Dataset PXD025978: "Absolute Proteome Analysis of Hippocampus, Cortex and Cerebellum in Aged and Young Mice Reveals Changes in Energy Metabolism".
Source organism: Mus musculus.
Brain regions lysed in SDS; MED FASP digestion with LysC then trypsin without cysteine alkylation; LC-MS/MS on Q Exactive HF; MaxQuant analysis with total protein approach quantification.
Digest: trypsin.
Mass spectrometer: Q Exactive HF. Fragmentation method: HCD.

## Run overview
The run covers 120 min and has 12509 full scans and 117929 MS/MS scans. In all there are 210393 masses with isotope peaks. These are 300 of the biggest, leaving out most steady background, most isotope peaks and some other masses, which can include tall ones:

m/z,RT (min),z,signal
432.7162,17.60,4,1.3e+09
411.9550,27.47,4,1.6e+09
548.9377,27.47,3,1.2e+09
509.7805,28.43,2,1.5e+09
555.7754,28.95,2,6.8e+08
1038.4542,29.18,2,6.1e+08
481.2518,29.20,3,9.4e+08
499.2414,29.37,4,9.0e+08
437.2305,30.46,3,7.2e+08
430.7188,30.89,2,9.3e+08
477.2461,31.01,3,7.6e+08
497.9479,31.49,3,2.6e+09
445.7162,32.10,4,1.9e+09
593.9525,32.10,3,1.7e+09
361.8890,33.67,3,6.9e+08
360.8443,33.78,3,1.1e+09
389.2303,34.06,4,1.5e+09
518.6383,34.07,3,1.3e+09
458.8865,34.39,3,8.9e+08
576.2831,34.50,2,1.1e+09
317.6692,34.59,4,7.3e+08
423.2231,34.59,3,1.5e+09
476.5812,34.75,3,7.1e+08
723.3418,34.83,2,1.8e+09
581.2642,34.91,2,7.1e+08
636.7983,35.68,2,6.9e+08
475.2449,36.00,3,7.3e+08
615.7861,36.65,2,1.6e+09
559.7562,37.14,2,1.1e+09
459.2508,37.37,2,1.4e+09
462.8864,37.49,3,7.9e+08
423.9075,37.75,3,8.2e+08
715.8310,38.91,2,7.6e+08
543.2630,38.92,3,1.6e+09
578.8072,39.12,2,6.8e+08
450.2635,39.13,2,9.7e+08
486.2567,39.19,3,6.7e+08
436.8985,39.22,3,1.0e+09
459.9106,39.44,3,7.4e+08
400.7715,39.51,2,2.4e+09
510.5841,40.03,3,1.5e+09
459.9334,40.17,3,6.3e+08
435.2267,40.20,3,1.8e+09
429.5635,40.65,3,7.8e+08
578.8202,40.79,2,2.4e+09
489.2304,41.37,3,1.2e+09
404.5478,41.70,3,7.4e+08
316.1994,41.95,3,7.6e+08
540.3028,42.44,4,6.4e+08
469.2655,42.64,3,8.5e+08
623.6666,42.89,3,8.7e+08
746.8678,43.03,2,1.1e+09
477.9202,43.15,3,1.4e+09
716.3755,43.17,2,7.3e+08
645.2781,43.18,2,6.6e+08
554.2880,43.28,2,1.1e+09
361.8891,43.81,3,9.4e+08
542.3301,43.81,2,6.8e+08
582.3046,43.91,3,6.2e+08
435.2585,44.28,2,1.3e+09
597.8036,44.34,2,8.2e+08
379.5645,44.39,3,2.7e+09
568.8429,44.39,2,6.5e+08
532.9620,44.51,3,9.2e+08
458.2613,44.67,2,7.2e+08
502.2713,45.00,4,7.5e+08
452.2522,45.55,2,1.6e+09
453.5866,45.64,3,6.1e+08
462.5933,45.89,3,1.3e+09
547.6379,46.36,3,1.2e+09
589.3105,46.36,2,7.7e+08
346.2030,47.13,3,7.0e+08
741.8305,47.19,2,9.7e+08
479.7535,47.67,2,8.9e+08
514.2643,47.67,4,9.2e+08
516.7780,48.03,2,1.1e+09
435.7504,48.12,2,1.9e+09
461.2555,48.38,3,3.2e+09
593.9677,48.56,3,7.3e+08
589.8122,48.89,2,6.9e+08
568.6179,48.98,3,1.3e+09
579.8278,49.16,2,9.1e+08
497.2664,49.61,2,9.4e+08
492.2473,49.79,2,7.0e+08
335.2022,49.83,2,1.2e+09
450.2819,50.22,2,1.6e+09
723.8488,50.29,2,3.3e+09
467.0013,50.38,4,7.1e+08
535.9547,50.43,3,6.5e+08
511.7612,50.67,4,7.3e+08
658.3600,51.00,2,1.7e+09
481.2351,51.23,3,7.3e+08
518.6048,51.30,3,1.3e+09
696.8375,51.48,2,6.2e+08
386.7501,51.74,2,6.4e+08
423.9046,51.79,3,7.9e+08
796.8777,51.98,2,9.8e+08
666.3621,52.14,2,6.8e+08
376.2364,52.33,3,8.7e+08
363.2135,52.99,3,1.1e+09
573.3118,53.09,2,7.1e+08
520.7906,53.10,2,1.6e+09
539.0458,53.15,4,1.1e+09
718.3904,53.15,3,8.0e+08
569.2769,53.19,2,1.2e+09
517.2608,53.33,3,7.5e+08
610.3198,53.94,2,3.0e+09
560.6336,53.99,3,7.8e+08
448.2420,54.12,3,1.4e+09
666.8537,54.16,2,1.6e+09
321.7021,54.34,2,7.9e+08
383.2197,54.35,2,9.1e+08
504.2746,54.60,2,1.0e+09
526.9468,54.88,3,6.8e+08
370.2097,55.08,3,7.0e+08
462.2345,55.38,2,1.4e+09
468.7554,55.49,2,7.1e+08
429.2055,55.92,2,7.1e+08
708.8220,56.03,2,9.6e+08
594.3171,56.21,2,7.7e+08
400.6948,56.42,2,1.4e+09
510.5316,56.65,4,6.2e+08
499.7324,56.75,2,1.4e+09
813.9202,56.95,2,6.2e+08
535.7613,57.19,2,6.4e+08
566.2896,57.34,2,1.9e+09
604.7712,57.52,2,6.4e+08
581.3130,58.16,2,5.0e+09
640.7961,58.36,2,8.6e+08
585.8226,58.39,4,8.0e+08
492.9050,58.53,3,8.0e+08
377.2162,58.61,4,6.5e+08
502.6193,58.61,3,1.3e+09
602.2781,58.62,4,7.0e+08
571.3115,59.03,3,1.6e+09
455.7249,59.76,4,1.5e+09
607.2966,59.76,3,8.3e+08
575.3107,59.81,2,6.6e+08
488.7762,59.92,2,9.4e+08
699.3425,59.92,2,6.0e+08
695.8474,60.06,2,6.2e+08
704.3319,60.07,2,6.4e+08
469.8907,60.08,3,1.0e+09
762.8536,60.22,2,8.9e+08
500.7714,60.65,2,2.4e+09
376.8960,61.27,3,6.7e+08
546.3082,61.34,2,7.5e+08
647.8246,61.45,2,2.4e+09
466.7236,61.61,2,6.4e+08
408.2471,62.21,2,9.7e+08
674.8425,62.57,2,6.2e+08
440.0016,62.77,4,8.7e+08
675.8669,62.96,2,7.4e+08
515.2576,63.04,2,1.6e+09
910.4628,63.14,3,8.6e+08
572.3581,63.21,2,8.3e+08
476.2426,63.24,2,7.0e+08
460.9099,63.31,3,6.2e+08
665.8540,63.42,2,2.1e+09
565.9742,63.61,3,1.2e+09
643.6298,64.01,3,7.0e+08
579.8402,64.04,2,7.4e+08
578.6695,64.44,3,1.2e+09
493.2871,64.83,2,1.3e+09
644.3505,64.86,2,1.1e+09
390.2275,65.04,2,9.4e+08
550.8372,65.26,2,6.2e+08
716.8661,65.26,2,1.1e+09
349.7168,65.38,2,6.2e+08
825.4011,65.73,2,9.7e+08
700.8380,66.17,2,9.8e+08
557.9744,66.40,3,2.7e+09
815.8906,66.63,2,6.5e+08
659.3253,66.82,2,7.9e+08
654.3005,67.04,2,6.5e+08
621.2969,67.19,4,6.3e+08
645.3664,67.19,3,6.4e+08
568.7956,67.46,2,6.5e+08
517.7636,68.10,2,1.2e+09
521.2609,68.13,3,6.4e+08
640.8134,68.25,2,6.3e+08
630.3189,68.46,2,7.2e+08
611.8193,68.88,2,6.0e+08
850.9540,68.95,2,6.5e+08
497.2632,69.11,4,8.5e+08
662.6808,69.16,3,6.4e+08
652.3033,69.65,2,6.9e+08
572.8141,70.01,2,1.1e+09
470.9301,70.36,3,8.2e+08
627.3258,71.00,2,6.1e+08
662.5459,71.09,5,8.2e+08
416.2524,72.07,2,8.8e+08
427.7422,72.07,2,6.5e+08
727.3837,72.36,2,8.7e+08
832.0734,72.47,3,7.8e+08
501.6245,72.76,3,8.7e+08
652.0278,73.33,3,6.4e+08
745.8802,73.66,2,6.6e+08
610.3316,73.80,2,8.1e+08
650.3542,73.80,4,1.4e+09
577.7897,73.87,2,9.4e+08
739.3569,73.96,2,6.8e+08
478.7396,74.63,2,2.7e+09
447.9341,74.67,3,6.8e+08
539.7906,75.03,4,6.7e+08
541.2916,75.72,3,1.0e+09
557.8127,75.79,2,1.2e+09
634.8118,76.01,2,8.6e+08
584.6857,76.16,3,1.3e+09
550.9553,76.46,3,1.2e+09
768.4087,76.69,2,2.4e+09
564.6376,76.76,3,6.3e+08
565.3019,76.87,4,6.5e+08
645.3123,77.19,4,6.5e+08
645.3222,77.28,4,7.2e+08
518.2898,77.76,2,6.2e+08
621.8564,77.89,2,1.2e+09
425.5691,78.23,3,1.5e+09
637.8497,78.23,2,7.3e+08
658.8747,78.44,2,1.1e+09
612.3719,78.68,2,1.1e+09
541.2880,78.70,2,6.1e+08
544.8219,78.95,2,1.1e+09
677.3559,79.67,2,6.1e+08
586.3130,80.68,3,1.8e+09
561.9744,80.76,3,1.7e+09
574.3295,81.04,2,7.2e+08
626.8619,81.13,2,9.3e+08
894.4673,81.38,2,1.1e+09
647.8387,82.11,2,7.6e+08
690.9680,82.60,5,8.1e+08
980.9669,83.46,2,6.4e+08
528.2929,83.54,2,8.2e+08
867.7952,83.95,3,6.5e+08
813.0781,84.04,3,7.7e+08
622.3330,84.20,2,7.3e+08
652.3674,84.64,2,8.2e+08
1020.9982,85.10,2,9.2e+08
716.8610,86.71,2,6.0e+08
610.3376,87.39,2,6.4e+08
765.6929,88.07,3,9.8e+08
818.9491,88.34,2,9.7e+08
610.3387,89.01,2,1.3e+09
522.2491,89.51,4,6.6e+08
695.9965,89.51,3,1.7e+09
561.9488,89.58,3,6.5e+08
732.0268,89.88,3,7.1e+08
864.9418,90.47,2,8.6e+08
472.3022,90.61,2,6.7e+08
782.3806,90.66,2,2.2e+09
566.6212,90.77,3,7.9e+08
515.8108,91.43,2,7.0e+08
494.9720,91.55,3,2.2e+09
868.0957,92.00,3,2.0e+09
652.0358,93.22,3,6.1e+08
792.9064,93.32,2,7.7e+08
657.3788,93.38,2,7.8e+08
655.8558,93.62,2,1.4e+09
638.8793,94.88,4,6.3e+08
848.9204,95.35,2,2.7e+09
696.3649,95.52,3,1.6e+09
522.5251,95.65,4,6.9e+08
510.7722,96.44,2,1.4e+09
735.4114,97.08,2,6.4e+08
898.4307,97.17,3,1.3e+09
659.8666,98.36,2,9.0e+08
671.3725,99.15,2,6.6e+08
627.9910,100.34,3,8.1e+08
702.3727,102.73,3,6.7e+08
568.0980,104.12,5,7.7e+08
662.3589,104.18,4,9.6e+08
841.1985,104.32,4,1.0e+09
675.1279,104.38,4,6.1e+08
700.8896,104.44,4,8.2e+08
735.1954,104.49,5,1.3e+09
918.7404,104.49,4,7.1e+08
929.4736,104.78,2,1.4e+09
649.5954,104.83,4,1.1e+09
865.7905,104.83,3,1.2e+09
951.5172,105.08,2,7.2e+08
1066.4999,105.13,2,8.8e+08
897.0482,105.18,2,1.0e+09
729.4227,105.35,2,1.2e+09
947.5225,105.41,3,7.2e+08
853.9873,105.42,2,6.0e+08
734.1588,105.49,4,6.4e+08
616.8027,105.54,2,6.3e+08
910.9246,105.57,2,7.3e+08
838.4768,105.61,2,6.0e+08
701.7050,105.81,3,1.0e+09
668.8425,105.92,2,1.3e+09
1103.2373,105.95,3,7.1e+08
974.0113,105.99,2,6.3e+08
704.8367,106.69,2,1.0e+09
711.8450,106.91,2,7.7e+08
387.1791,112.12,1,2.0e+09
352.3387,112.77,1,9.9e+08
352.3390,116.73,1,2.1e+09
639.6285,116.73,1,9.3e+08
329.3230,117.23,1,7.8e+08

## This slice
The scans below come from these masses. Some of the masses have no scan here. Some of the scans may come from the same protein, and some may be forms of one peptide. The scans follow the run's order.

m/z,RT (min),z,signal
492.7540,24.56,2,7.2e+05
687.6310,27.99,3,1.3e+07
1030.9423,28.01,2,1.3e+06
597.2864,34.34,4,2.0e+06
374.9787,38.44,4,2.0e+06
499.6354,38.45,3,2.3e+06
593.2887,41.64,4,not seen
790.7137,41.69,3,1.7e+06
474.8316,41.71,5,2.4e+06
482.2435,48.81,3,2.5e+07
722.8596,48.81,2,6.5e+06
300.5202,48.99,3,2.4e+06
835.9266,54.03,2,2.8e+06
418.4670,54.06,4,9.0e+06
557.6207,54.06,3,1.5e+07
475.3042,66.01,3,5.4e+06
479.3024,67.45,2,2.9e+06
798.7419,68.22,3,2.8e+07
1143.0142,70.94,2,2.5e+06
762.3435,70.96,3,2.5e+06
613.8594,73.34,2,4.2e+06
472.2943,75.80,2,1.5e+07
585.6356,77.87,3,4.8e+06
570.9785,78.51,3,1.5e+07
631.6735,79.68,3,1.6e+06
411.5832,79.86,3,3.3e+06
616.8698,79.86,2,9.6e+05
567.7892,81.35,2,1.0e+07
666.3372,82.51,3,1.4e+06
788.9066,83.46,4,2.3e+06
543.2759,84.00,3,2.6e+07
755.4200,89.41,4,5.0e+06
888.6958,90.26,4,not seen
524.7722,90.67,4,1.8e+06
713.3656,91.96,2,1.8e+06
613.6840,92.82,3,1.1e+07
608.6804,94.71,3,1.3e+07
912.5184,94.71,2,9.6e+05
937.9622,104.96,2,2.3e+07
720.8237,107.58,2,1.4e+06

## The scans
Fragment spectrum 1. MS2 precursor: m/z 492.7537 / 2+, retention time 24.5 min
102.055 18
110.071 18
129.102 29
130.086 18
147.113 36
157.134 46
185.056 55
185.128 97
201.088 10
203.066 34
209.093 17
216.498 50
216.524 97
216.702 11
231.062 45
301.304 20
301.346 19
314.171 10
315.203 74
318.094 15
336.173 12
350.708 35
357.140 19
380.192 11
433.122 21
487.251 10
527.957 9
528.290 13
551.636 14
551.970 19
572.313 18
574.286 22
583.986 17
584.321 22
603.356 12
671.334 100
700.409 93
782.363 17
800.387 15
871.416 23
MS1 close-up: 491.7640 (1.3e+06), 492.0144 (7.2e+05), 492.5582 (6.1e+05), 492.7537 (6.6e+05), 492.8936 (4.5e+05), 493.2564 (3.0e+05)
Explained peaks: y7 671.334 | b2 185.128 | y3 315.203 | a2 157.134 | y1 147.113 | y1-H2O 129.102 | y9 871.416 | y6 574.286 | internal PSGD 357.140 | Imm-E 102.055 | y1-NH3 130.086 | y8-H2O 782.363 | y7++ 336.173 | b3 314.171 | y5 487.251
Assignment: LAEPSGDPAK (confident, 99%)
From: 14 kDa phosphohistidine phosphatase (Phpt1, Q9DAK9)

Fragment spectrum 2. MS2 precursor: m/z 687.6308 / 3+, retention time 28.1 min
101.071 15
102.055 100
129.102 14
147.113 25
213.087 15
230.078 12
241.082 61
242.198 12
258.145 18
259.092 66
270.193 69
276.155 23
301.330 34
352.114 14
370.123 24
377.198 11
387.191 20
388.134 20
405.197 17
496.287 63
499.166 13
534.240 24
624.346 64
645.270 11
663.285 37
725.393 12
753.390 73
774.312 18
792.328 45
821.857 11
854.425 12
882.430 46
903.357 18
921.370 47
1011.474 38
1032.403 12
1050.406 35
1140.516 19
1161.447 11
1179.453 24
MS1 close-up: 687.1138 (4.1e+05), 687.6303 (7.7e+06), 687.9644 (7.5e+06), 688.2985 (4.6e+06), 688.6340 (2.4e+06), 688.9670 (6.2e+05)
Explained peaks: Imm-E 102.055 | b6 753.390 | b2 270.193 | internal EE 259.092 | b5 624.346 | b4 496.287 | internal EE-H2O 241.082 | y7 921.370 | b7 882.430 | y6 792.328 | b8 1011.474 | y5 663.285 | y8 1050.406 | y1 147.113 | internal EEE-H2O 370.123 | y9 1179.453 | y4 534.240 | y2 276.155 | internal EEE 388.134 | y3-H2O 387.191 | b9 1140.516 | y2-H2O 258.145 | y7-H2O 903.357 | y6-H2O 774.312 | y3 405.197 | Imm-Q 101.071 | y1-H2O 129.102 | a2 242.198 | y8-H2O 1032.403 | a6 725.393 | b6++ 377.198 | y5-H2O 645.270 | y9-H2O 1161.447
Assignment: RLPEQEEEEEEEEEEK (confident, 99%)
From: Protein phosphatase 1F (Ppm1f, Q8CGA0)

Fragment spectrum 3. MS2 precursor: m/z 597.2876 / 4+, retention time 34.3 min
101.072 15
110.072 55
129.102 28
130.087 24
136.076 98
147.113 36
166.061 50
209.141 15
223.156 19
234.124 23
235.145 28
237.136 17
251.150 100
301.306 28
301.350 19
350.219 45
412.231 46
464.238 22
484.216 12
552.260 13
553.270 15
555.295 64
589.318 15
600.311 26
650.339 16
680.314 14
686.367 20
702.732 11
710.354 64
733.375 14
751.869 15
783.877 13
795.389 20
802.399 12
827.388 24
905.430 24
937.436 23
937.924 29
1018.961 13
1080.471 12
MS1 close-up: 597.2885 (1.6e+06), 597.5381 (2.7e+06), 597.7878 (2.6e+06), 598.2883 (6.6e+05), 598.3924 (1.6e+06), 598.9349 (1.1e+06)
Explained peaks: b2 251.150 | Imm-Y 136.076 | y13++ 710.354 | Imm-H 110.072 | b3 350.219 | y1 147.113 | y1-H2O 129.102 | y11++ 600.311 | y1-NH3 130.087 | y17-CH4SO++ 905.430 | y15++ 827.388 | y17++ 937.436 | y4 464.238 | y15-CH4SO++ 795.389 | a2 223.156 | internal HV 237.136 | y6 650.339 | internal HV-CO 209.141 | y14-CH4SO++ 751.869 | Imm-Q 101.072 | b6 733.375 | y14++ 783.877 | y18++ 1018.961 | b7-H2O 802.399 | b8++ 484.216
Assignment: IHVYGYSM(ox)GYGRAQHSVSTEK (confident, 99%)
From: 14 kDa phosphohistidine phosphatase (Phpt1, Q9DAK9)

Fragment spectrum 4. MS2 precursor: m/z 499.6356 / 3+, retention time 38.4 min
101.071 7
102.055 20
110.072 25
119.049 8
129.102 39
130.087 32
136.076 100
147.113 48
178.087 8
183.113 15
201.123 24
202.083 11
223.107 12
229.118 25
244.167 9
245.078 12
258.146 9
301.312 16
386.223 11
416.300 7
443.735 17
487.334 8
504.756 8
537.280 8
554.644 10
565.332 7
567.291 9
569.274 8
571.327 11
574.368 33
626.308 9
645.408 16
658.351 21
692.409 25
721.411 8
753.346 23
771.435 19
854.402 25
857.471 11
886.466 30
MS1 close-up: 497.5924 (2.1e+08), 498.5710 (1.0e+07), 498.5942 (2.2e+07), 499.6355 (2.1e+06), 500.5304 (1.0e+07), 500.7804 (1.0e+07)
Explained peaks: y1 147.113 | y1-H2O 129.102 | y5 574.368 | y1-NH3 130.087 | y13++ 692.409 | y6 645.408 | y4++ 244.167 | y4 487.334 | y3 416.300
Assignment: LPRPLTSSASAIRK (probable, 90%)
From: PHD finger protein 14 (Phf14, Q9D4H9)

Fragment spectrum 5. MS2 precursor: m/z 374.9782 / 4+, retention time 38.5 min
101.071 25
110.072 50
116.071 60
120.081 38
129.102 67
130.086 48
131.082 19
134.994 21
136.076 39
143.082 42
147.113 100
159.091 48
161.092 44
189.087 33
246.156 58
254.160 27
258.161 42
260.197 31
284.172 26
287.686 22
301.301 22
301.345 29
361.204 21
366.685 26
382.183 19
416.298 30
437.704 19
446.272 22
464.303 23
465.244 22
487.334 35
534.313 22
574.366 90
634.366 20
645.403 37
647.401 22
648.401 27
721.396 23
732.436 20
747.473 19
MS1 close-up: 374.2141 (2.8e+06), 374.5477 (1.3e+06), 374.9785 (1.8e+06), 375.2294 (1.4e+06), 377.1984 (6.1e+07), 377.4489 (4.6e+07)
The same neutral mass as scan 4, in a different charge state and at about the same time. Recurring here: that scan's y1, y3, y4, y5 and y6.
Explained peaks: y1 147.113 | y5 574.366 | y1-H2O 129.102 | y1-NH3 130.086 | y6 645.403 | y4 487.334 | y3 416.298 | y5++ 287.686 | y7 732.436
Assignment: LPRPLTSSASAIRK (confident, 99%)
From: PHD finger protein 14 (Phf14, Q9D4H9)

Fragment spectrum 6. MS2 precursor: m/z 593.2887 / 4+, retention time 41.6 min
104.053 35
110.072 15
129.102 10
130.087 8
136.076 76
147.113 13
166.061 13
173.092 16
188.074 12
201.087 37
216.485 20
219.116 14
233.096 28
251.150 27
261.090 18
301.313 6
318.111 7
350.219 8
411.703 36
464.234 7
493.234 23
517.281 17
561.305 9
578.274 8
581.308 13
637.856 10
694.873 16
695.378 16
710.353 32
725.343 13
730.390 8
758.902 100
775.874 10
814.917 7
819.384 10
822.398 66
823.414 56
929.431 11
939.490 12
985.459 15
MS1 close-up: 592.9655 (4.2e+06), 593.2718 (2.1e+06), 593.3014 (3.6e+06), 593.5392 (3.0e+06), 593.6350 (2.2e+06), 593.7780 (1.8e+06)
Relative to scan 3, this peptide measures about 16.00 Da lighter. Shared peaks include that scan's b2, b3, y1, y4 and y13++. Moved by the same mass, divided by the ion's charge: scan 3's y14++ to 775.874, y15++ to 819.384, y17++ to 929.431.
Explained peaks: Imm-Y 136.076 | Imm-M 104.053 | y13++ 710.353 | b2 251.150 | Imm-H 110.072 | y1 147.113 | y17++ 929.431 | y15++ 819.384 | y1-H2O 129.102 | y14++ 775.874 | y1-NH3 130.087 | b3 350.219 | y4 464.234
Assignment: IHVYGYSMGYGRAQHSVSTEK (probable, 90%)
From: 14 kDa phosphohistidine phosphatase (Phpt1, Q9DAK9)

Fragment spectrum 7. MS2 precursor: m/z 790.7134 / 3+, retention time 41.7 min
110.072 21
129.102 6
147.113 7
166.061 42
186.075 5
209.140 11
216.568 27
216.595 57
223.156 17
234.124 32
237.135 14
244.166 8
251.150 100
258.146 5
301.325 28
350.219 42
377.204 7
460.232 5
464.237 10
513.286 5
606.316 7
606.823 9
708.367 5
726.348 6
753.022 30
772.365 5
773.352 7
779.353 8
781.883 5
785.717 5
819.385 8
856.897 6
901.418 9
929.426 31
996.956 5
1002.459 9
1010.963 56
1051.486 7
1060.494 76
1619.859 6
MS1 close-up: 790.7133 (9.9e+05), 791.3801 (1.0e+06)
Same neutral mass as scan 6, in a different charge state and at about the same time. Recurring here: scan 6's b2, b3, y1, y4, y15++ and y17++.
Explained peaks: b2 251.150 | y19++ 1060.494 | y18++ 1010.963 | b3 350.219 | y17++ 929.426 | y20+++ 753.022 | Imm-H 110.072 | a2 223.156 | internal HV 237.135 | internal HV-CO 209.140 | y4 464.237 | y18-NH3++ 1002.459 | y15++ 819.385 | y3 377.204 | y1 147.113 | y19-H2O++ 1051.486 | y1-H2O 129.102 | y2-H2O 258.146 | b4 513.286
Assignment: IHVYGYSMGYGRAQHSVSTEK (probable, 90%)
From: 14 kDa phosphohistidine phosphatase (Phpt1, Q9DAK9)

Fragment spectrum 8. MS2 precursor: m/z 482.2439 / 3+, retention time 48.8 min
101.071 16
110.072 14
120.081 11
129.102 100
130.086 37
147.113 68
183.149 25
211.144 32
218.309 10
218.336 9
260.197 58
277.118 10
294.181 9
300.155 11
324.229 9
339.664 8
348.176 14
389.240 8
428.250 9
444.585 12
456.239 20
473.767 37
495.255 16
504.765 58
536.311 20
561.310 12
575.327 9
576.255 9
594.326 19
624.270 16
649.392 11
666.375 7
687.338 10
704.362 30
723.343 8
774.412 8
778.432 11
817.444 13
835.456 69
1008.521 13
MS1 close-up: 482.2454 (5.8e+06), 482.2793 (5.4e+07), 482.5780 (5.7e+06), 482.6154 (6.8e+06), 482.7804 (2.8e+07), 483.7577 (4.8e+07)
Explained peaks: y1-H2O 129.102 | y1 147.113 | y1-NH3 130.086 | y5 594.326 | Imm-Q 101.071 | b6 624.270 | y4 495.255 | Imm-H 110.072 | Imm-F 120.081 | y2 294.181 | b7 723.343
Assignment: GDSHLNVQVSNFK (confident, 99%)
From: Protein LYRIC (Mtdh, Q80WJ7)

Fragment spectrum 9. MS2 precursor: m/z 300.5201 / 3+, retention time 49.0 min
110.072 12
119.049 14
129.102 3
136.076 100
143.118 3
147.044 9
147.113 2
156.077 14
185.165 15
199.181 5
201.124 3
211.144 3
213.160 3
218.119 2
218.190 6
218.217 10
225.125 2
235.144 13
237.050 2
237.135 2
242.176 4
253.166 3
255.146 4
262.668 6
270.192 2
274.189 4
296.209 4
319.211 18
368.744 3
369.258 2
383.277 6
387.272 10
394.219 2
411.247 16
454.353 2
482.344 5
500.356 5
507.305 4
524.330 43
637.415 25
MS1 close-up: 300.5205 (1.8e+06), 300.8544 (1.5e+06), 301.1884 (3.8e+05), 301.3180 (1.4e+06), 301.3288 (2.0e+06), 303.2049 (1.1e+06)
Explained peaks: Imm-Y 136.076 | y4 524.330 | y5 637.415 | y5++ 319.211 | y3 411.247 | internal VL-CO 185.165 | y1 156.077 | a2 235.144 | Imm-H 110.072 | y4++ 262.668 | internal LIR 383.277 | internal VLIR 482.344 | y4-NH3 507.305 | y2 255.146 | y6++ 368.744 | internal VL 213.160 | internal IR 270.192 | y3-NH3 394.219 | internal IRV 369.258 | y2-H2O 237.135
Assignment: YVLIRVH (confident, 99%)
From: 14 kDa phosphohistidine phosphatase (Phpt1, Q9DAK9)

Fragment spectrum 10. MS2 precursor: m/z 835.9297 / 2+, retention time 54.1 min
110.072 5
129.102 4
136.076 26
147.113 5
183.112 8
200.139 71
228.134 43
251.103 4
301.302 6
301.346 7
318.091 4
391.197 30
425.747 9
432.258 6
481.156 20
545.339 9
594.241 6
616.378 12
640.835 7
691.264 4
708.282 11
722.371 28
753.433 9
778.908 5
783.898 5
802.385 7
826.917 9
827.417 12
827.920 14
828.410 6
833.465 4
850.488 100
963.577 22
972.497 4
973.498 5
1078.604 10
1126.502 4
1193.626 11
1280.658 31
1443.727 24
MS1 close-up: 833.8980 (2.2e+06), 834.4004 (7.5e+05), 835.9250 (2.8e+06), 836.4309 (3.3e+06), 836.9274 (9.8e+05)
Explained peaks: y7 850.488 | a2 200.139 | b2 228.134 | y11 1280.658 | b3 391.197 | y12++ 722.371 | Imm-Y 136.076 | y12 1443.727 | y8 963.577 | internal YSDD 481.156 | parent-NH3++ iso1 827.920 | y5 616.378 | parent-NH3++ 827.417 | b6 708.282 | y10 1193.626 | y9 1078.604 | parent-H2O++ 826.917 | y7++ 425.747 | y6 753.433 | y4 545.339 | y11++ 640.835 | y3 432.258 | y1 147.113 | y13++ 778.908 | Imm-H 110.072 | internal YS 251.103 | internal SDD 318.091 | y1-H2O 129.102 | b6-NH3 691.264 | y7-NH3 833.465 | b10 1126.502
Assignment: NLYSDDIPHALREK (confident, 99%)
From: Eukaryotic translation initiation factor 3 subunit E (Eif3e, P60229)

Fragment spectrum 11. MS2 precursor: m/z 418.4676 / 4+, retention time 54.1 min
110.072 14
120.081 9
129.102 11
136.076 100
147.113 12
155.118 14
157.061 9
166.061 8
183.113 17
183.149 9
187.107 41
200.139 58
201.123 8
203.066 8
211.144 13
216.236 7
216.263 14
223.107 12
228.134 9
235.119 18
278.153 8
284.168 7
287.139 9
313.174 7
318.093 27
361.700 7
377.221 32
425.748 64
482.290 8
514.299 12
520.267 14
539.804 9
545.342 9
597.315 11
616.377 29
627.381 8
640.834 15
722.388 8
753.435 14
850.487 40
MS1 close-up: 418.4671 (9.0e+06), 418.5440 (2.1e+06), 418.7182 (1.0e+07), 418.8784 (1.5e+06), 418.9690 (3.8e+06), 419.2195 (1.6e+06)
Same neutral mass as scan 10, in a different charge state and at about the same time. Shared peaks include that scan's b2, y1, y4, y5, y6, y7, y7++ and y11++.
Explained peaks: Imm-Y 136.076 | y7++ 425.748 | a2 200.139 | y7 850.487 | y6++ 377.221 | y5 616.377 | internal SDD 318.093 | internal PH 235.119 | y11++ 640.834 | Imm-H 110.072 | y6 753.435 | internal IP 211.144 | y1 147.113 | y1-H2O 129.102 | y10++ 597.315 | b2 228.134 | internal IP-CO 183.149 | y9++ 539.804 | y4 545.342 | y8++ 482.290 | internal SD 203.066 | y7+++ 284.168
Assignment: NLYSDDIPHALREK (confident, 99%)
From: Eukaryotic translation initiation factor 3 subunit E (Eif3e, P60229)

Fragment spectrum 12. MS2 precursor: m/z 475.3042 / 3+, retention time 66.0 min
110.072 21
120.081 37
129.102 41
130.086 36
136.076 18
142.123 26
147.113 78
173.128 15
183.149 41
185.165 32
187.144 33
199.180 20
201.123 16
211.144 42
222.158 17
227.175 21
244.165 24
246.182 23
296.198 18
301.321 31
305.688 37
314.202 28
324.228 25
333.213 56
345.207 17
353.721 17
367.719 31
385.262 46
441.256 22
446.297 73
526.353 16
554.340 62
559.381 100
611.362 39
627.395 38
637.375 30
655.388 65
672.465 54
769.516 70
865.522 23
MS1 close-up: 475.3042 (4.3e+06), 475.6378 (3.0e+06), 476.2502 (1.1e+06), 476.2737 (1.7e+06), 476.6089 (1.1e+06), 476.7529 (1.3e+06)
Explained peaks: y5 559.381 | y1 147.113 | y4 446.297 | y7 769.516 | b6 655.388 | b5 554.340 | y3 333.213 | y6 672.465 | y7++ 385.262 | internal PL 211.144 | y1-H2O 129.102 | internal PL-CO 183.149 | a6 627.395 | y1-NH3 130.086 | a2 185.165 | b7-H2O++ 367.719 | b6-H2O 637.375 | internal PLI 324.228 | b8 865.522 | y2 246.182 | internal VRGQ 441.256 | internal LI 227.175 | internal LI-CO 199.180 | internal LS 201.123 | internal LS-CO 173.128
Assignment: LVRGQTPLILSVK (confident, 99%)
From: UPF0606 protein KIAA1549 (Kiaa1549, Q68FD9)

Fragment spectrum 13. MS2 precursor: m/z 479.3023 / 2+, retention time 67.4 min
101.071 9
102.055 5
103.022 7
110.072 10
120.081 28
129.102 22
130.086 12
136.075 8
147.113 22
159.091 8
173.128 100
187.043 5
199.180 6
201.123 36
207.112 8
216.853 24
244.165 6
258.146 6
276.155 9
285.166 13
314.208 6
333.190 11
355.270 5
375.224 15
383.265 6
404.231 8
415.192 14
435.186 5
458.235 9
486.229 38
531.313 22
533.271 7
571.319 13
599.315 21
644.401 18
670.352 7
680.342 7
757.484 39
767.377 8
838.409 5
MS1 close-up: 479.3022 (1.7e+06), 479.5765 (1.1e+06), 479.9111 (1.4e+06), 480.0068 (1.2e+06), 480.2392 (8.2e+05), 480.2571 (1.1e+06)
Explained peaks: a2 173.128 | y7 757.484 | b2 201.123 | y5 531.313 | y1-H2O 129.102 | y1 147.113 | y6 644.401 | y3 375.224 | y1-NH3 130.086 | y2 276.155 | y2-H2O 258.146 | internal VLLG 383.265 | b3 314.208 | Imm-E 102.055
Assignment: TVLLGVVEK (confident, 99%)
From: UPF0606 protein KIAA1549 (Kiaa1549, Q68FD9)
Likely also present: REEALASFEAWK (3+), giving y2 333.190 | y3 404.231 | b3 415.192 | b4 486.229 | y4 533.271 | b5 599.315 | b6 670.352 | y5 680.342 | y6 767.377 | y7 838.409

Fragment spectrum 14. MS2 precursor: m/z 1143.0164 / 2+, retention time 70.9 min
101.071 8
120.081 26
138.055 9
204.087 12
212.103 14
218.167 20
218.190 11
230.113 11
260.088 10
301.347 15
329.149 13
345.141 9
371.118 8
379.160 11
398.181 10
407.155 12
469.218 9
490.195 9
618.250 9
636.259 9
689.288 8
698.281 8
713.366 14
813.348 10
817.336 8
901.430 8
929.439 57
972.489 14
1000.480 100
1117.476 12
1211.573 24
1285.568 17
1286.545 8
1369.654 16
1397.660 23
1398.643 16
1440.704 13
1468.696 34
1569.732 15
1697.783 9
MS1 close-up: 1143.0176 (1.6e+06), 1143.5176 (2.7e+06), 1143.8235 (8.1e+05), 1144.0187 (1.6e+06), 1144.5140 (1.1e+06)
Explained peaks: b9 1000.480 | b8 929.439 | b13 1468.696 | Imm-F 120.081 | b11 1211.573 | b12 1397.660 | y11 1285.568 | a12 1369.654 | b14 1569.732 | a9 972.489 | b6 713.366 | internal PN 212.103 | y2 329.149 | a13 1440.704 | internal DSGF 407.155 | internal TQ 230.113 | internal DSG 260.088 | internal PNW 398.181 | internal TQD 345.141 | b15 1697.783 | internal APNW 469.218 | Imm-Q 101.071 | y7 817.336 | y6-H2O 698.281
Assignment: LNQNSRSEAPNWATQDSGFY (probable, 90%)
From: Eukaryotic translation initiation factor 3 subunit E (Eif3e, P60229)

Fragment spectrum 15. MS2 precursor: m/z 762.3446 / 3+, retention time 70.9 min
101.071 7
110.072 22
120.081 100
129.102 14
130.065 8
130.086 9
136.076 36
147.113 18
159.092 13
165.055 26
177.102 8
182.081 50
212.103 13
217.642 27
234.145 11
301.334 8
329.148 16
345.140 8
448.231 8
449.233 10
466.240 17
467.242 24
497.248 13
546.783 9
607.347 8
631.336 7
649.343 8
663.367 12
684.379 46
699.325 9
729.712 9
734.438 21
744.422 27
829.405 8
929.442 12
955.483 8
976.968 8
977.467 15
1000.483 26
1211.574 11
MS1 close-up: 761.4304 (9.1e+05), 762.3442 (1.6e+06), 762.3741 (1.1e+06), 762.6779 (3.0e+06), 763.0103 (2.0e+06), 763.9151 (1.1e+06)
Same neutral mass as scan 14, at another charge and at about the same time. Shared peaks include scan 14's b8, b9, b11 and y2.
Explained peaks: Imm-F 120.081 | y1 182.081 | Imm-Y 136.076 | b9 1000.483 | y2 329.148 | Imm-W 159.092 | b8 929.442 | b11 1211.574 | b12++ 699.325 | internal TQD 345.140 | Imm-Q 101.071
Assignment: LNQNSRSEAPNWATQDSGFY (probable, 90%)
From: Eukaryotic translation initiation factor 3 subunit E (Eif3e, P60229)

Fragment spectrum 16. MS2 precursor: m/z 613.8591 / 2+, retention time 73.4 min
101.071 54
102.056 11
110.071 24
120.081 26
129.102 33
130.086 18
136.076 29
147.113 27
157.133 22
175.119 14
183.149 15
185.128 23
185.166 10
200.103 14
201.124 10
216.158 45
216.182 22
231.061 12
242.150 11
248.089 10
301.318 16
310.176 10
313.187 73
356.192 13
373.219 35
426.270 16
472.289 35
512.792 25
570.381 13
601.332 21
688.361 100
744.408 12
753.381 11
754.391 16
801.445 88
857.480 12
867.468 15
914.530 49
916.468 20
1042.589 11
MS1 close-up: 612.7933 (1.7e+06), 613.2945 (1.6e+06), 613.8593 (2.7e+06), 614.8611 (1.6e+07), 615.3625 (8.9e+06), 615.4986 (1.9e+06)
Explained peaks: y6 688.361 | y7 801.445 | b3 313.187 | Imm-Q 101.071 | y8 914.530 | y3 373.219 | y4 472.289 | y9-H2O++ 512.792 | b2 185.128 | a2 157.133 | y5 601.332 | b4 426.270 | y1 175.119 | internal AQ 200.103 | y3-NH3 356.192 | Imm-E 102.056 | y9 1042.589 | internal QL 242.150 | internal LS 201.124
Assignment: LAQLLSEVPTR (confident, 99%)
From: UPF0606 protein KIAA1549 (Kiaa1549, Q68FD9)

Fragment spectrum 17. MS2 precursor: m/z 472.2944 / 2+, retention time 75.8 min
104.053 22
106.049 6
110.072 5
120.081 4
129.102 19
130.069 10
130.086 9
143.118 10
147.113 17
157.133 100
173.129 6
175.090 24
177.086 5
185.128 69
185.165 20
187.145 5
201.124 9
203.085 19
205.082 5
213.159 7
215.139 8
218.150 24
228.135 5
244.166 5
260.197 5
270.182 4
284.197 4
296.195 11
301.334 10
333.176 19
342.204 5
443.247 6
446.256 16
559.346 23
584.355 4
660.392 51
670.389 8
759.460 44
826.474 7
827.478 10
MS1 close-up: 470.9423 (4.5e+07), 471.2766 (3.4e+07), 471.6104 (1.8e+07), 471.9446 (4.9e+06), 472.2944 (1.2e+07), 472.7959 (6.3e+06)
Explained peaks: a2 157.133 | b2 185.128 | y6 660.392 | y7 759.460 | y2 218.150 | y5 559.346 | internal LV-CO 185.165 | y3 333.176 | y1-H2O 129.102 | y1 147.113 | y4 446.256 | y2-NH3 201.124 | y1-NH3 130.086 | internal TL 215.139 | internal LV 213.159 | internal TLLD 443.247 | internal LLD 342.204 | internal TL-CO 187.145 | b3 284.197
Assignment: ALVTLLDAK (confident, 99%)
From: Protein phosphatase 1F (Ppm1f, Q8CGA0)

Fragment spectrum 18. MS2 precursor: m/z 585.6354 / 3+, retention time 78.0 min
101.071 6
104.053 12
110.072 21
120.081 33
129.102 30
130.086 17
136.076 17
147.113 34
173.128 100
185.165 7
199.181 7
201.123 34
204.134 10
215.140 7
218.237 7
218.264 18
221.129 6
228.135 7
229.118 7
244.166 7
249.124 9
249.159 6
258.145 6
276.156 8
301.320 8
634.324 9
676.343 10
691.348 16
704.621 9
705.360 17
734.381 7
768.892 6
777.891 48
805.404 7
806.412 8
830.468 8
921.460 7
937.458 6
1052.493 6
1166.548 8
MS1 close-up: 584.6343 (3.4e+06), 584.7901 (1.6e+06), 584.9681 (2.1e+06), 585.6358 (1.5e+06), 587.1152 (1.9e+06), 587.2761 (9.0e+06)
Explained peaks: a2 173.128 | y13++ 777.891 | y1 147.113 | b2 201.123 | Imm-F 120.081 | y1-H2O 129.102 | y1-NH3 130.086 | y6 705.360 | Imm-M 104.053 | y5 634.324 | b7 806.412 | y2 276.156 | internal NI 228.135 | y12++ 734.381 | b8 937.458 | y13-H2O++ 768.892 | y2-H2O 258.145 | Imm-Q 101.071
Assignment: SLSFRSQMLAMNIEK (confident, 99%)
From: Eukaryotic translation initiation factor 3 subunit E (Eif3e, P60229)

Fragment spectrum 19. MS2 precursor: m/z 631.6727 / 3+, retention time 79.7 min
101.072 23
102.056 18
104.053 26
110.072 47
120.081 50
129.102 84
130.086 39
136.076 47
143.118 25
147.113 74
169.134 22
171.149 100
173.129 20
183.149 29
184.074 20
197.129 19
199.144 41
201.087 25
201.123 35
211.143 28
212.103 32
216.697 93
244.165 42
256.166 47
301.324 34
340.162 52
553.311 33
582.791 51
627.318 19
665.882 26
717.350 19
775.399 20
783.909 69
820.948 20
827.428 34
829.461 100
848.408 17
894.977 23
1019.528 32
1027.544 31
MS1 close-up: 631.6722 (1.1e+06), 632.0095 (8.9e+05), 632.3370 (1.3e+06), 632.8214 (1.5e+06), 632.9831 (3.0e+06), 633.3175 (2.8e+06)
Explained peaks: a2 171.149 | y1-H2O 129.102 | y1 147.113 | y15++ 783.909 | internal PGGQ 340.162 | Imm-H 110.072 | b3 256.166 | b2 199.144 | y1-NH3 130.086 | y7 827.428 | internal PGG 212.103 | y9 1027.544 | Imm-Q 101.072 | y15-NH3++ 775.399
Assignment: VVGAPGGQSLSLSLDDLHK (probable, 90%)
From: Sulfite oxidase, mitochondrial (Suox, Q8R086)

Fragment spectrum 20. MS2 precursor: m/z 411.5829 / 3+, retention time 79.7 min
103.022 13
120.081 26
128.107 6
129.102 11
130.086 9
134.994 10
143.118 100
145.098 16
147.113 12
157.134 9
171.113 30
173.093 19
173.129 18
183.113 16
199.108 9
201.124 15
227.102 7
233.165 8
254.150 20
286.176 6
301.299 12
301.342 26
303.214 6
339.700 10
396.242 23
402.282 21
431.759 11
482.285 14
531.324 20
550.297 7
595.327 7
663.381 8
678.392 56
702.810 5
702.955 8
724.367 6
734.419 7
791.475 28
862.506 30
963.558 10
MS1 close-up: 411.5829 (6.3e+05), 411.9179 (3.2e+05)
Explained peaks: a2 143.118 | y5 678.392 | b2 171.113 | y7 862.506 | y6 791.475 | Imm-F 120.081 | y6++ 396.242 | y3 402.282 | y4 531.324 | internal TA 173.093 | internal VT-CO 173.129 | internal VT-H2O 183.113 | internal TA-CO 145.098 | internal VT 201.124 | y8++ 482.285 | y1 147.113 | y7++ 431.759 | y1-H2O 129.102 | y8 963.558 | y5++ 339.700 | y1-NH3 130.086 | internal TAL 286.176 | y2 303.214
Assignment: GLVTALFEVRK (confident, 99%)
From: UPF0606 protein KIAA1549 (Kiaa1549, Q68FD9)

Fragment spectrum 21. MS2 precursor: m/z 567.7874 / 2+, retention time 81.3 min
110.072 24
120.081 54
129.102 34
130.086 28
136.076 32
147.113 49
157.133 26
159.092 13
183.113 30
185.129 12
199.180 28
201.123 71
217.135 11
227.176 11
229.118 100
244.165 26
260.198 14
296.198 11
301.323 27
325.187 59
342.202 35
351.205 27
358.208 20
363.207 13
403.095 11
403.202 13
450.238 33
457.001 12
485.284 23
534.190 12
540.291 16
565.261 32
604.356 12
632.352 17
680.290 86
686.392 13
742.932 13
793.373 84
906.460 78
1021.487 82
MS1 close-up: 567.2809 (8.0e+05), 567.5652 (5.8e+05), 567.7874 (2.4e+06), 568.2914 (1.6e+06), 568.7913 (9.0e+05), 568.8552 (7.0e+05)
Explained peaks: b2 229.118 | y6 680.290 | y7 793.373 | y9 1021.487 | y8 906.460 | a2 201.123 | y1 147.113 | b3 342.202 | y1-H2O 129.102 | y4 450.238 | y5 565.261 | internal LL-CO 199.180 | y1-NH3 130.086 | y2 260.198 | y3 363.207 | internal LL 227.176
Assignment: IDLLDDSCIK (confident, 99%)
From: Ras-related protein Rab-23 (Rab23, P35288)

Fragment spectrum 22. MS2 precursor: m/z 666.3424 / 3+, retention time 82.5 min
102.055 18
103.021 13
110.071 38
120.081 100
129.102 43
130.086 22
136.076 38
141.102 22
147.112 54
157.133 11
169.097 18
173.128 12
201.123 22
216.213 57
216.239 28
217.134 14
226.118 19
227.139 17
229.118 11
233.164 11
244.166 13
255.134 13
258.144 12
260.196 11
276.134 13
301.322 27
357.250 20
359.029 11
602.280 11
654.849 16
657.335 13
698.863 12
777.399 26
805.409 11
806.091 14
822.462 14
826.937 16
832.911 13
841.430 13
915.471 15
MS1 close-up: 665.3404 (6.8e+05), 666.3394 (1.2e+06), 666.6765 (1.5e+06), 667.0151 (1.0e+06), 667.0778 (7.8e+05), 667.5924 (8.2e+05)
Explained peaks: Imm-F 120.081 | y1 147.112 | y1-H2O 129.102 | Imm-Y 136.076 | y13++ 777.399 | y1-NH3 130.086 | a2 141.102 | b2 169.097 | Imm-E 102.055 | y10++ 654.849 | y14-NH3++ 832.911 | y14++ 841.430 | y2-H2O 258.144
Assignment: APFQASSPQDLRLFYEK (probable, 90%)
From: Serine/threonine-protein kinase ULK1 (Ulk1, O70405)

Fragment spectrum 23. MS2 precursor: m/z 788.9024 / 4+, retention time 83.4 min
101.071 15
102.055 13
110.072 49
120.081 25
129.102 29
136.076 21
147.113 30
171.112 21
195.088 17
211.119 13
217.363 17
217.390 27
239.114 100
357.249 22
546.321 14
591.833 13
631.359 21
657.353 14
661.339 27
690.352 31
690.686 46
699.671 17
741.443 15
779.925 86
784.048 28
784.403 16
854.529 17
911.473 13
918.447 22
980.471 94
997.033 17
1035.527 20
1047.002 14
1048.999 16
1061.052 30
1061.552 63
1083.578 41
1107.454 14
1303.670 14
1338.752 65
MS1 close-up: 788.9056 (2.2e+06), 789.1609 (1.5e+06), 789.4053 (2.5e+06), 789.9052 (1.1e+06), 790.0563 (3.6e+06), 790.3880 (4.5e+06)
Explained peaks: Imm-H 110.072 | y1 147.113 | y1-H2O 129.102 | Imm-F 120.081 | b2 171.112 | y7 854.529 | parent-H2O++++ 784.403 | Imm-Q 101.071 | y6 741.443 | y11++ 591.833
Assignment: IGVFNASVGSHLGQNSSSLN(deam)GGDVINLRPNK (unlikely, 30%); IGVFN(deam)ASVGSHLGQNSSSLNGGDVINLRPNK (unlikely, 10%); IGVFNASVGSHLGQN(deam)SSSLNGGDVINLRPNK (unlikely, 5%)
From: Ras-related protein Rab-23 (Rab23, P35288), if the peptide is right

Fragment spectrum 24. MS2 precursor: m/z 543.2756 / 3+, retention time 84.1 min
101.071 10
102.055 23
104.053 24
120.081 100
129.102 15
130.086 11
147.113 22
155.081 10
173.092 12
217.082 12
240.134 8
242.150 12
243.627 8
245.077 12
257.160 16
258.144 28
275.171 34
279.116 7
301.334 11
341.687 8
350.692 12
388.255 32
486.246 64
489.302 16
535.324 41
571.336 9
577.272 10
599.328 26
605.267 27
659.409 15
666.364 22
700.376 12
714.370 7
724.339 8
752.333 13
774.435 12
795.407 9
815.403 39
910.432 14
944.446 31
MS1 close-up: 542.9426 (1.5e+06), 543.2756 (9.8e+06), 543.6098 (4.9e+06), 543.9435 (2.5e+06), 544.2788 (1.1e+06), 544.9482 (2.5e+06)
Explained peaks: Imm-F 120.081 | b4-H2O 486.246 | y4 535.324 | b7-H2O 815.403 | y2 275.171 | y3 388.255 | b8-H2O 944.446 | y2-NH3 258.144 | b5-H2O 599.328 | Imm-M 104.053 | a1 102.055 | y5 666.364 | y1 147.113 | y2-H2O 257.160 | y1-H2O 129.102 | y7 910.432 | internal TD 217.082 | b6-H2O++ 350.692 | internal LQ 242.150 | b6-H2O 700.376 | internal DE 245.077 | a2 173.092 | y1-NH3 130.086 | Imm-Q 101.071 | y6 795.407 | b4-H2O++ 243.627 | internal MF 279.116 | y11++ 714.370
Assignment: EAFRLTDEMFLQK (confident, 99%)
From: Protein phosphatase 1F (Ppm1f, Q8CGA0)

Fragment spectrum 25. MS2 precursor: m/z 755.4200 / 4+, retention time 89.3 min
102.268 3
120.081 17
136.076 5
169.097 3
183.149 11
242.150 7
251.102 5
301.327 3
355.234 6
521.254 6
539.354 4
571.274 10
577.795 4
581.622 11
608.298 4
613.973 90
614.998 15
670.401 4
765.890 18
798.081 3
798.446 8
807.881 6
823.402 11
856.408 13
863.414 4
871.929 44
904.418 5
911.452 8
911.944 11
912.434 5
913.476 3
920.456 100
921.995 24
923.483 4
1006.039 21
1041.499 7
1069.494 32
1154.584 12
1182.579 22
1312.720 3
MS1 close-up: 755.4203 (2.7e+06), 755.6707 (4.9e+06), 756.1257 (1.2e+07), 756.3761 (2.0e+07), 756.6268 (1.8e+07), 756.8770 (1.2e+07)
Explained peaks: y17++ 921.995 | y19++ 1006.039 | y17+++ 614.998 | b7 798.446 | b2 242.150 | b3 355.234 | b5 539.354 | b6 670.401 | y12 1312.720 | y17-NH3++ 913.476
Assignment: IQLIAMQPIPAPPAQHPVLADRVAETNK (probable, 90%)
From: UPF0606 protein KIAA1549 (Kiaa1549, Q68FD9)

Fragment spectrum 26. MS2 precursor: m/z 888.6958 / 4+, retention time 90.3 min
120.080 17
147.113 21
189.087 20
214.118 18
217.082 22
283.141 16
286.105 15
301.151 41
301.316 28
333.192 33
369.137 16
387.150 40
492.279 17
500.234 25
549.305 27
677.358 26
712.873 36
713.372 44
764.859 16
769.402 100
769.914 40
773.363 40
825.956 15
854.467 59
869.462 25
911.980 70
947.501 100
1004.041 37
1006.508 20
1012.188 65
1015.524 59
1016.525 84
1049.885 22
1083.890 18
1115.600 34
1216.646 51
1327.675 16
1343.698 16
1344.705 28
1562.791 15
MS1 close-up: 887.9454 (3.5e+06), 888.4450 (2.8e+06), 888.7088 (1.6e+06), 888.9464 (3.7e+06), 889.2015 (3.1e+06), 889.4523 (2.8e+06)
Explained peaks: none
Assignment: no confident match

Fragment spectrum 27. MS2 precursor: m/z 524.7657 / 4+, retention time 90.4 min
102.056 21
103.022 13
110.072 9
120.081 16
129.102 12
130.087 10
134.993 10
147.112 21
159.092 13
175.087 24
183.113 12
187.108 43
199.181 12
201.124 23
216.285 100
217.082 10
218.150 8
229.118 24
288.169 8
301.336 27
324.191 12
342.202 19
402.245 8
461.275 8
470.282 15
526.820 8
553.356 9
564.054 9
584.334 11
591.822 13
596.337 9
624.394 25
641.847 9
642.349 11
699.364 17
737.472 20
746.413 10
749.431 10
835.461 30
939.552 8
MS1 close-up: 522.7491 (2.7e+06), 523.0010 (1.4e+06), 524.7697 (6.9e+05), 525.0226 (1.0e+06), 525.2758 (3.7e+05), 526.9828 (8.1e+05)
Explained peaks: none
Assignment: unknown

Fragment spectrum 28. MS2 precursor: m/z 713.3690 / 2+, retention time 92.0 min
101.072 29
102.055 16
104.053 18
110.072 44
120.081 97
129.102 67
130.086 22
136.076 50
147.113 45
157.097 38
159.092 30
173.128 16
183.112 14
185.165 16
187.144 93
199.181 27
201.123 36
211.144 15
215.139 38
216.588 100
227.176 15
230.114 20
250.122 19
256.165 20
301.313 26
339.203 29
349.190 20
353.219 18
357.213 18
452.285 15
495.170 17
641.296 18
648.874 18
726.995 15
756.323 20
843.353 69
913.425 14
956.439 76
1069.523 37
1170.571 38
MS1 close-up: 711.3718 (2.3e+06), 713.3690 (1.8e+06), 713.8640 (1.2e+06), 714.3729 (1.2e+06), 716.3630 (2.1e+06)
Explained peaks: internal TL-CO 187.144 | y8 956.439 | y7 843.353 | a2 129.102 | Imm-Y 136.076 | y1 147.113 | b2 157.097 | internal TL 215.139 | y10 1170.571 | y9 1069.523 | internal VT 201.123 | b4-H2O 339.203 | internal LL-CO 199.181 | y1-NH3 130.086 | y6 756.323 | b3 256.165 | y3 349.190 | y2 250.122 | b4 357.213 | y5 641.296 | internal SDYE 495.170 | internal VT-CO 173.128 | Imm-E 102.055 | b5-H2O 452.285 | internal LL 227.176 | internal VT-H2O 183.112
Assignment: GVVTLLSDYEVCK (confident, 99%)
From: mRNA turnover protein 4 homolog (Mrto4, Q9D0I8)

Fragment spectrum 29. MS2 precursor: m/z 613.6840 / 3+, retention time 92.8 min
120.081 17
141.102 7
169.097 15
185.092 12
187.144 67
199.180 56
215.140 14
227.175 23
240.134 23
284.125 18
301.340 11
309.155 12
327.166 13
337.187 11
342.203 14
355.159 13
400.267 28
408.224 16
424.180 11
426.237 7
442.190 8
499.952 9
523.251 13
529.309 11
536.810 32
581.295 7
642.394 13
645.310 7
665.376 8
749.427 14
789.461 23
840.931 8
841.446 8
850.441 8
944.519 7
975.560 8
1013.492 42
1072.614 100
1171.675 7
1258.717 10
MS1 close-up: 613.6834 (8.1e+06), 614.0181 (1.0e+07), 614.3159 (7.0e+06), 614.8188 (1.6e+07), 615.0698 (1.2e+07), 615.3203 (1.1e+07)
Explained peaks: y9 1072.614 | a2 199.180 | y9++ 536.810 | y3 400.267 | internal PAA 240.134 | y6 789.461 | b2 227.175 | internal DPA 284.125 | Imm-F 120.081 | internal PA 169.097 | b3 342.203 | y14++ 749.427 | internal PAAS 327.166 | internal DPAA 355.159 | y5 642.394 | internal PS 185.092 | y4 529.309 | y11 1258.717 | y14+++ 499.952 | y8 975.560 | y12++ 665.376 | y10 1171.675 | internal PAASV 426.237 | internal PA-CO 141.102
Assignment: ILDPAASVPSVFIEPRK (confident, 99%)
From: UPF0606 protein KIAA1549 (Kiaa1549, Q68FD9)

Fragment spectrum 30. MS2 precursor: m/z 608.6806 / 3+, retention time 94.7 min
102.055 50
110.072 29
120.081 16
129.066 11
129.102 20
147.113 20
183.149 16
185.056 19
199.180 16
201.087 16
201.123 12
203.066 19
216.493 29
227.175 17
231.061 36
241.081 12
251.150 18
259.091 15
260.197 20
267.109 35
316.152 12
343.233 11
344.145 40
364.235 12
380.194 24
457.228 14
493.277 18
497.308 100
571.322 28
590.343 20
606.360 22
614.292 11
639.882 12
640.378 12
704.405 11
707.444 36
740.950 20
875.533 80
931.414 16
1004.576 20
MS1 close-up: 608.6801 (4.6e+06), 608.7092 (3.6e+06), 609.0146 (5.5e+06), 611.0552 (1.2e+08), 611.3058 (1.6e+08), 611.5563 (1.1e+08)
Explained peaks: y5 497.308 | y9 875.533 | Imm-E 102.055 | b3 344.145 | b2 231.061 | y7 707.444 | internal HE 267.109 | Imm-H 110.072 | y11++ 571.322 | internal IHE 380.194 | y10 1004.576 | y1-H2O 129.102 | y1 147.113 | y14++ 740.950 | a2 203.066 | internal IH 251.150 | internal IIHE 493.277 | internal IL 227.175 | internal IL-CO 199.180 | b4 457.228 | internal IIH 364.235 | a3 316.152 | y3 343.233
Assignment: DDILIIHEPAPLPGPVK (confident, 99%)
From: UPF0606 protein KIAA1549 (Kiaa1549, Q68FD9)

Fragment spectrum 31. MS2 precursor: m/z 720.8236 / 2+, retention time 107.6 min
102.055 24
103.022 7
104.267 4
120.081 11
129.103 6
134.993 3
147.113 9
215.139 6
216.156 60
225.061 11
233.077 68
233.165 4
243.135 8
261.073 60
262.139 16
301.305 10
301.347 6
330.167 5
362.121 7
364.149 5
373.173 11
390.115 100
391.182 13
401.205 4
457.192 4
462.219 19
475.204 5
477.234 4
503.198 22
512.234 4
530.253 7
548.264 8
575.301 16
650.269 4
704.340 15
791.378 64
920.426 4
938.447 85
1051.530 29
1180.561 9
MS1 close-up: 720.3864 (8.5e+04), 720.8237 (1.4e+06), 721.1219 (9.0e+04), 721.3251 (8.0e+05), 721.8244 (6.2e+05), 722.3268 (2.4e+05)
Explained peaks: Imm-E 102.055 | y4-NH3 503.198 | y2 262.139 | y6 704.340 | y3 391.182 | y3-H2O 373.173 | y1 147.113 | y1-H2O 129.103
Assignment: KCSDRM(ox)LAEEDK (possible, 45%)
From: Secretoglobin, family 1B, member 30 (Scgb1b30, A2BH64), if the peptide is right

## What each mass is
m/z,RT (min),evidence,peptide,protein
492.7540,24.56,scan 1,LAEPSGDPAK,Phpt1
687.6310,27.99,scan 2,RLPEQEEEEEEEEEEK,Ppm1f
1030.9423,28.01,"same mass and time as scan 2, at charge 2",RLPEQEEEEEEEEEEK,Ppm1f
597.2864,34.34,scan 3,IHVYGYSM(ox)GYGRAQHSVSTEK,Phpt1
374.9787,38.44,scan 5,LPRPLTSSASAIRK,Phf14
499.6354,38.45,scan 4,LPRPLTSSASAIRK,Phf14
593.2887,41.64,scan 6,IHVYGYSMGYGRAQHSVSTEK,Phpt1
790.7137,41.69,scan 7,IHVYGYSMGYGRAQHSVSTEK,Phpt1
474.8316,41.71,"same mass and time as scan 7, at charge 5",IHVYGYSMGYGRAQHSVSTEK,Phpt1
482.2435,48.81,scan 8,GDSHLNVQVSNFK,Mtdh
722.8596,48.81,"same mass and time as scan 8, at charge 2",GDSHLNVQVSNFK,Mtdh
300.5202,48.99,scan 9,YVLIRVH,Phpt1
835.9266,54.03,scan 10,NLYSDDIPHALREK,Eif3e
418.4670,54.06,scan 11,NLYSDDIPHALREK,Eif3e
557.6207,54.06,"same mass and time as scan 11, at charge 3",NLYSDDIPHALREK,Eif3e
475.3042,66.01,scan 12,LVRGQTPLILSVK,Kiaa1549
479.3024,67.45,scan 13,TVLLGVVEK,Kiaa1549
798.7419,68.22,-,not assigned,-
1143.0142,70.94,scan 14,LNQNSRSEAPNWATQDSGFY,Eif3e
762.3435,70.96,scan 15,LNQNSRSEAPNWATQDSGFY,Eif3e
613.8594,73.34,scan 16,LAQLLSEVPTR,Kiaa1549
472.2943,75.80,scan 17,ALVTLLDAK,Ppm1f
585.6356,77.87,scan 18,SLSFRSQMLAMNIEK,Eif3e
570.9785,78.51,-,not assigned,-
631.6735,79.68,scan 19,VVGAPGGQSLSLSLDDLHK,Suox
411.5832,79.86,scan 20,GLVTALFEVRK,Kiaa1549
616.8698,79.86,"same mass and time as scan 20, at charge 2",GLVTALFEVRK,Kiaa1549
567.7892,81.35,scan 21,IDLLDDSCIK,Rab23
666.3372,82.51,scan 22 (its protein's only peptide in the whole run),APFQASSPQDLRLFYEK,Ulk1 (rests on one peptide)
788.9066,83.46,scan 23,IGVFNASVGSHLGQNSSSLN(deam)GGDVINLRPNK (only a guess),"Rab23, if the peptide is right"
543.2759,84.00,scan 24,EAFRLTDEMFLQK,Ppm1f
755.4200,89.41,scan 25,IQLIAMQPIPAPPAQHPVLADRVAETNK,Kiaa1549
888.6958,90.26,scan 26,not assigned,-
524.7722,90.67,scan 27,not assigned,-
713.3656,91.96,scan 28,GVVTLLSDYEVCK,Mrto4
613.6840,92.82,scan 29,ILDPAASVPSVFIEPRK,Kiaa1549
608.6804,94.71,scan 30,DDILIIHEPAPLPGPVK,Kiaa1549
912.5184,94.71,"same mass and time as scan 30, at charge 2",DDILIIHEPAPLPGPVK,Kiaa1549
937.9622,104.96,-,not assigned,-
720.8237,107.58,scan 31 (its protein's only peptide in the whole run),KCSDRM(ox)LAEEDK (only a guess),"Scgb1b30, if the peptide is right (rests on one peptide)"

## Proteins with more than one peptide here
- Scans 1, 3, 6, 7 and 9: 3 peptides of 14 kDa phosphohistidine phosphatase (Phpt1, Q9DAK9). These scans cover residues 21-37 and 87-107 of its 124 residues.
- Scans 2, 17 and 24: 3 peptides of Protein phosphatase 1F (Ppm1f, Q8CGA0). These scans cover residues 96-120 and 230-242 of its 452 residues.
- Scans 10, 11, 14, 15 and 18: 3 peptides of Eukaryotic translation initiation factor 3 subunit E (Eif3e, P60229). These scans cover residues 60-73, 410-424 and 426-445 of its 445 residues.
- Scans 12, 13, 16, 20, 25, 29 and 30: 7 peptides of UPF0606 protein KIAA1549 (Kiaa1549, Q68FD9). These scans cover residues 1012-1024, 1061-1071, 1162-1170, 1185-1195, 1355-1371, 1475-1502 and 1564-1580 of its 1940 residues.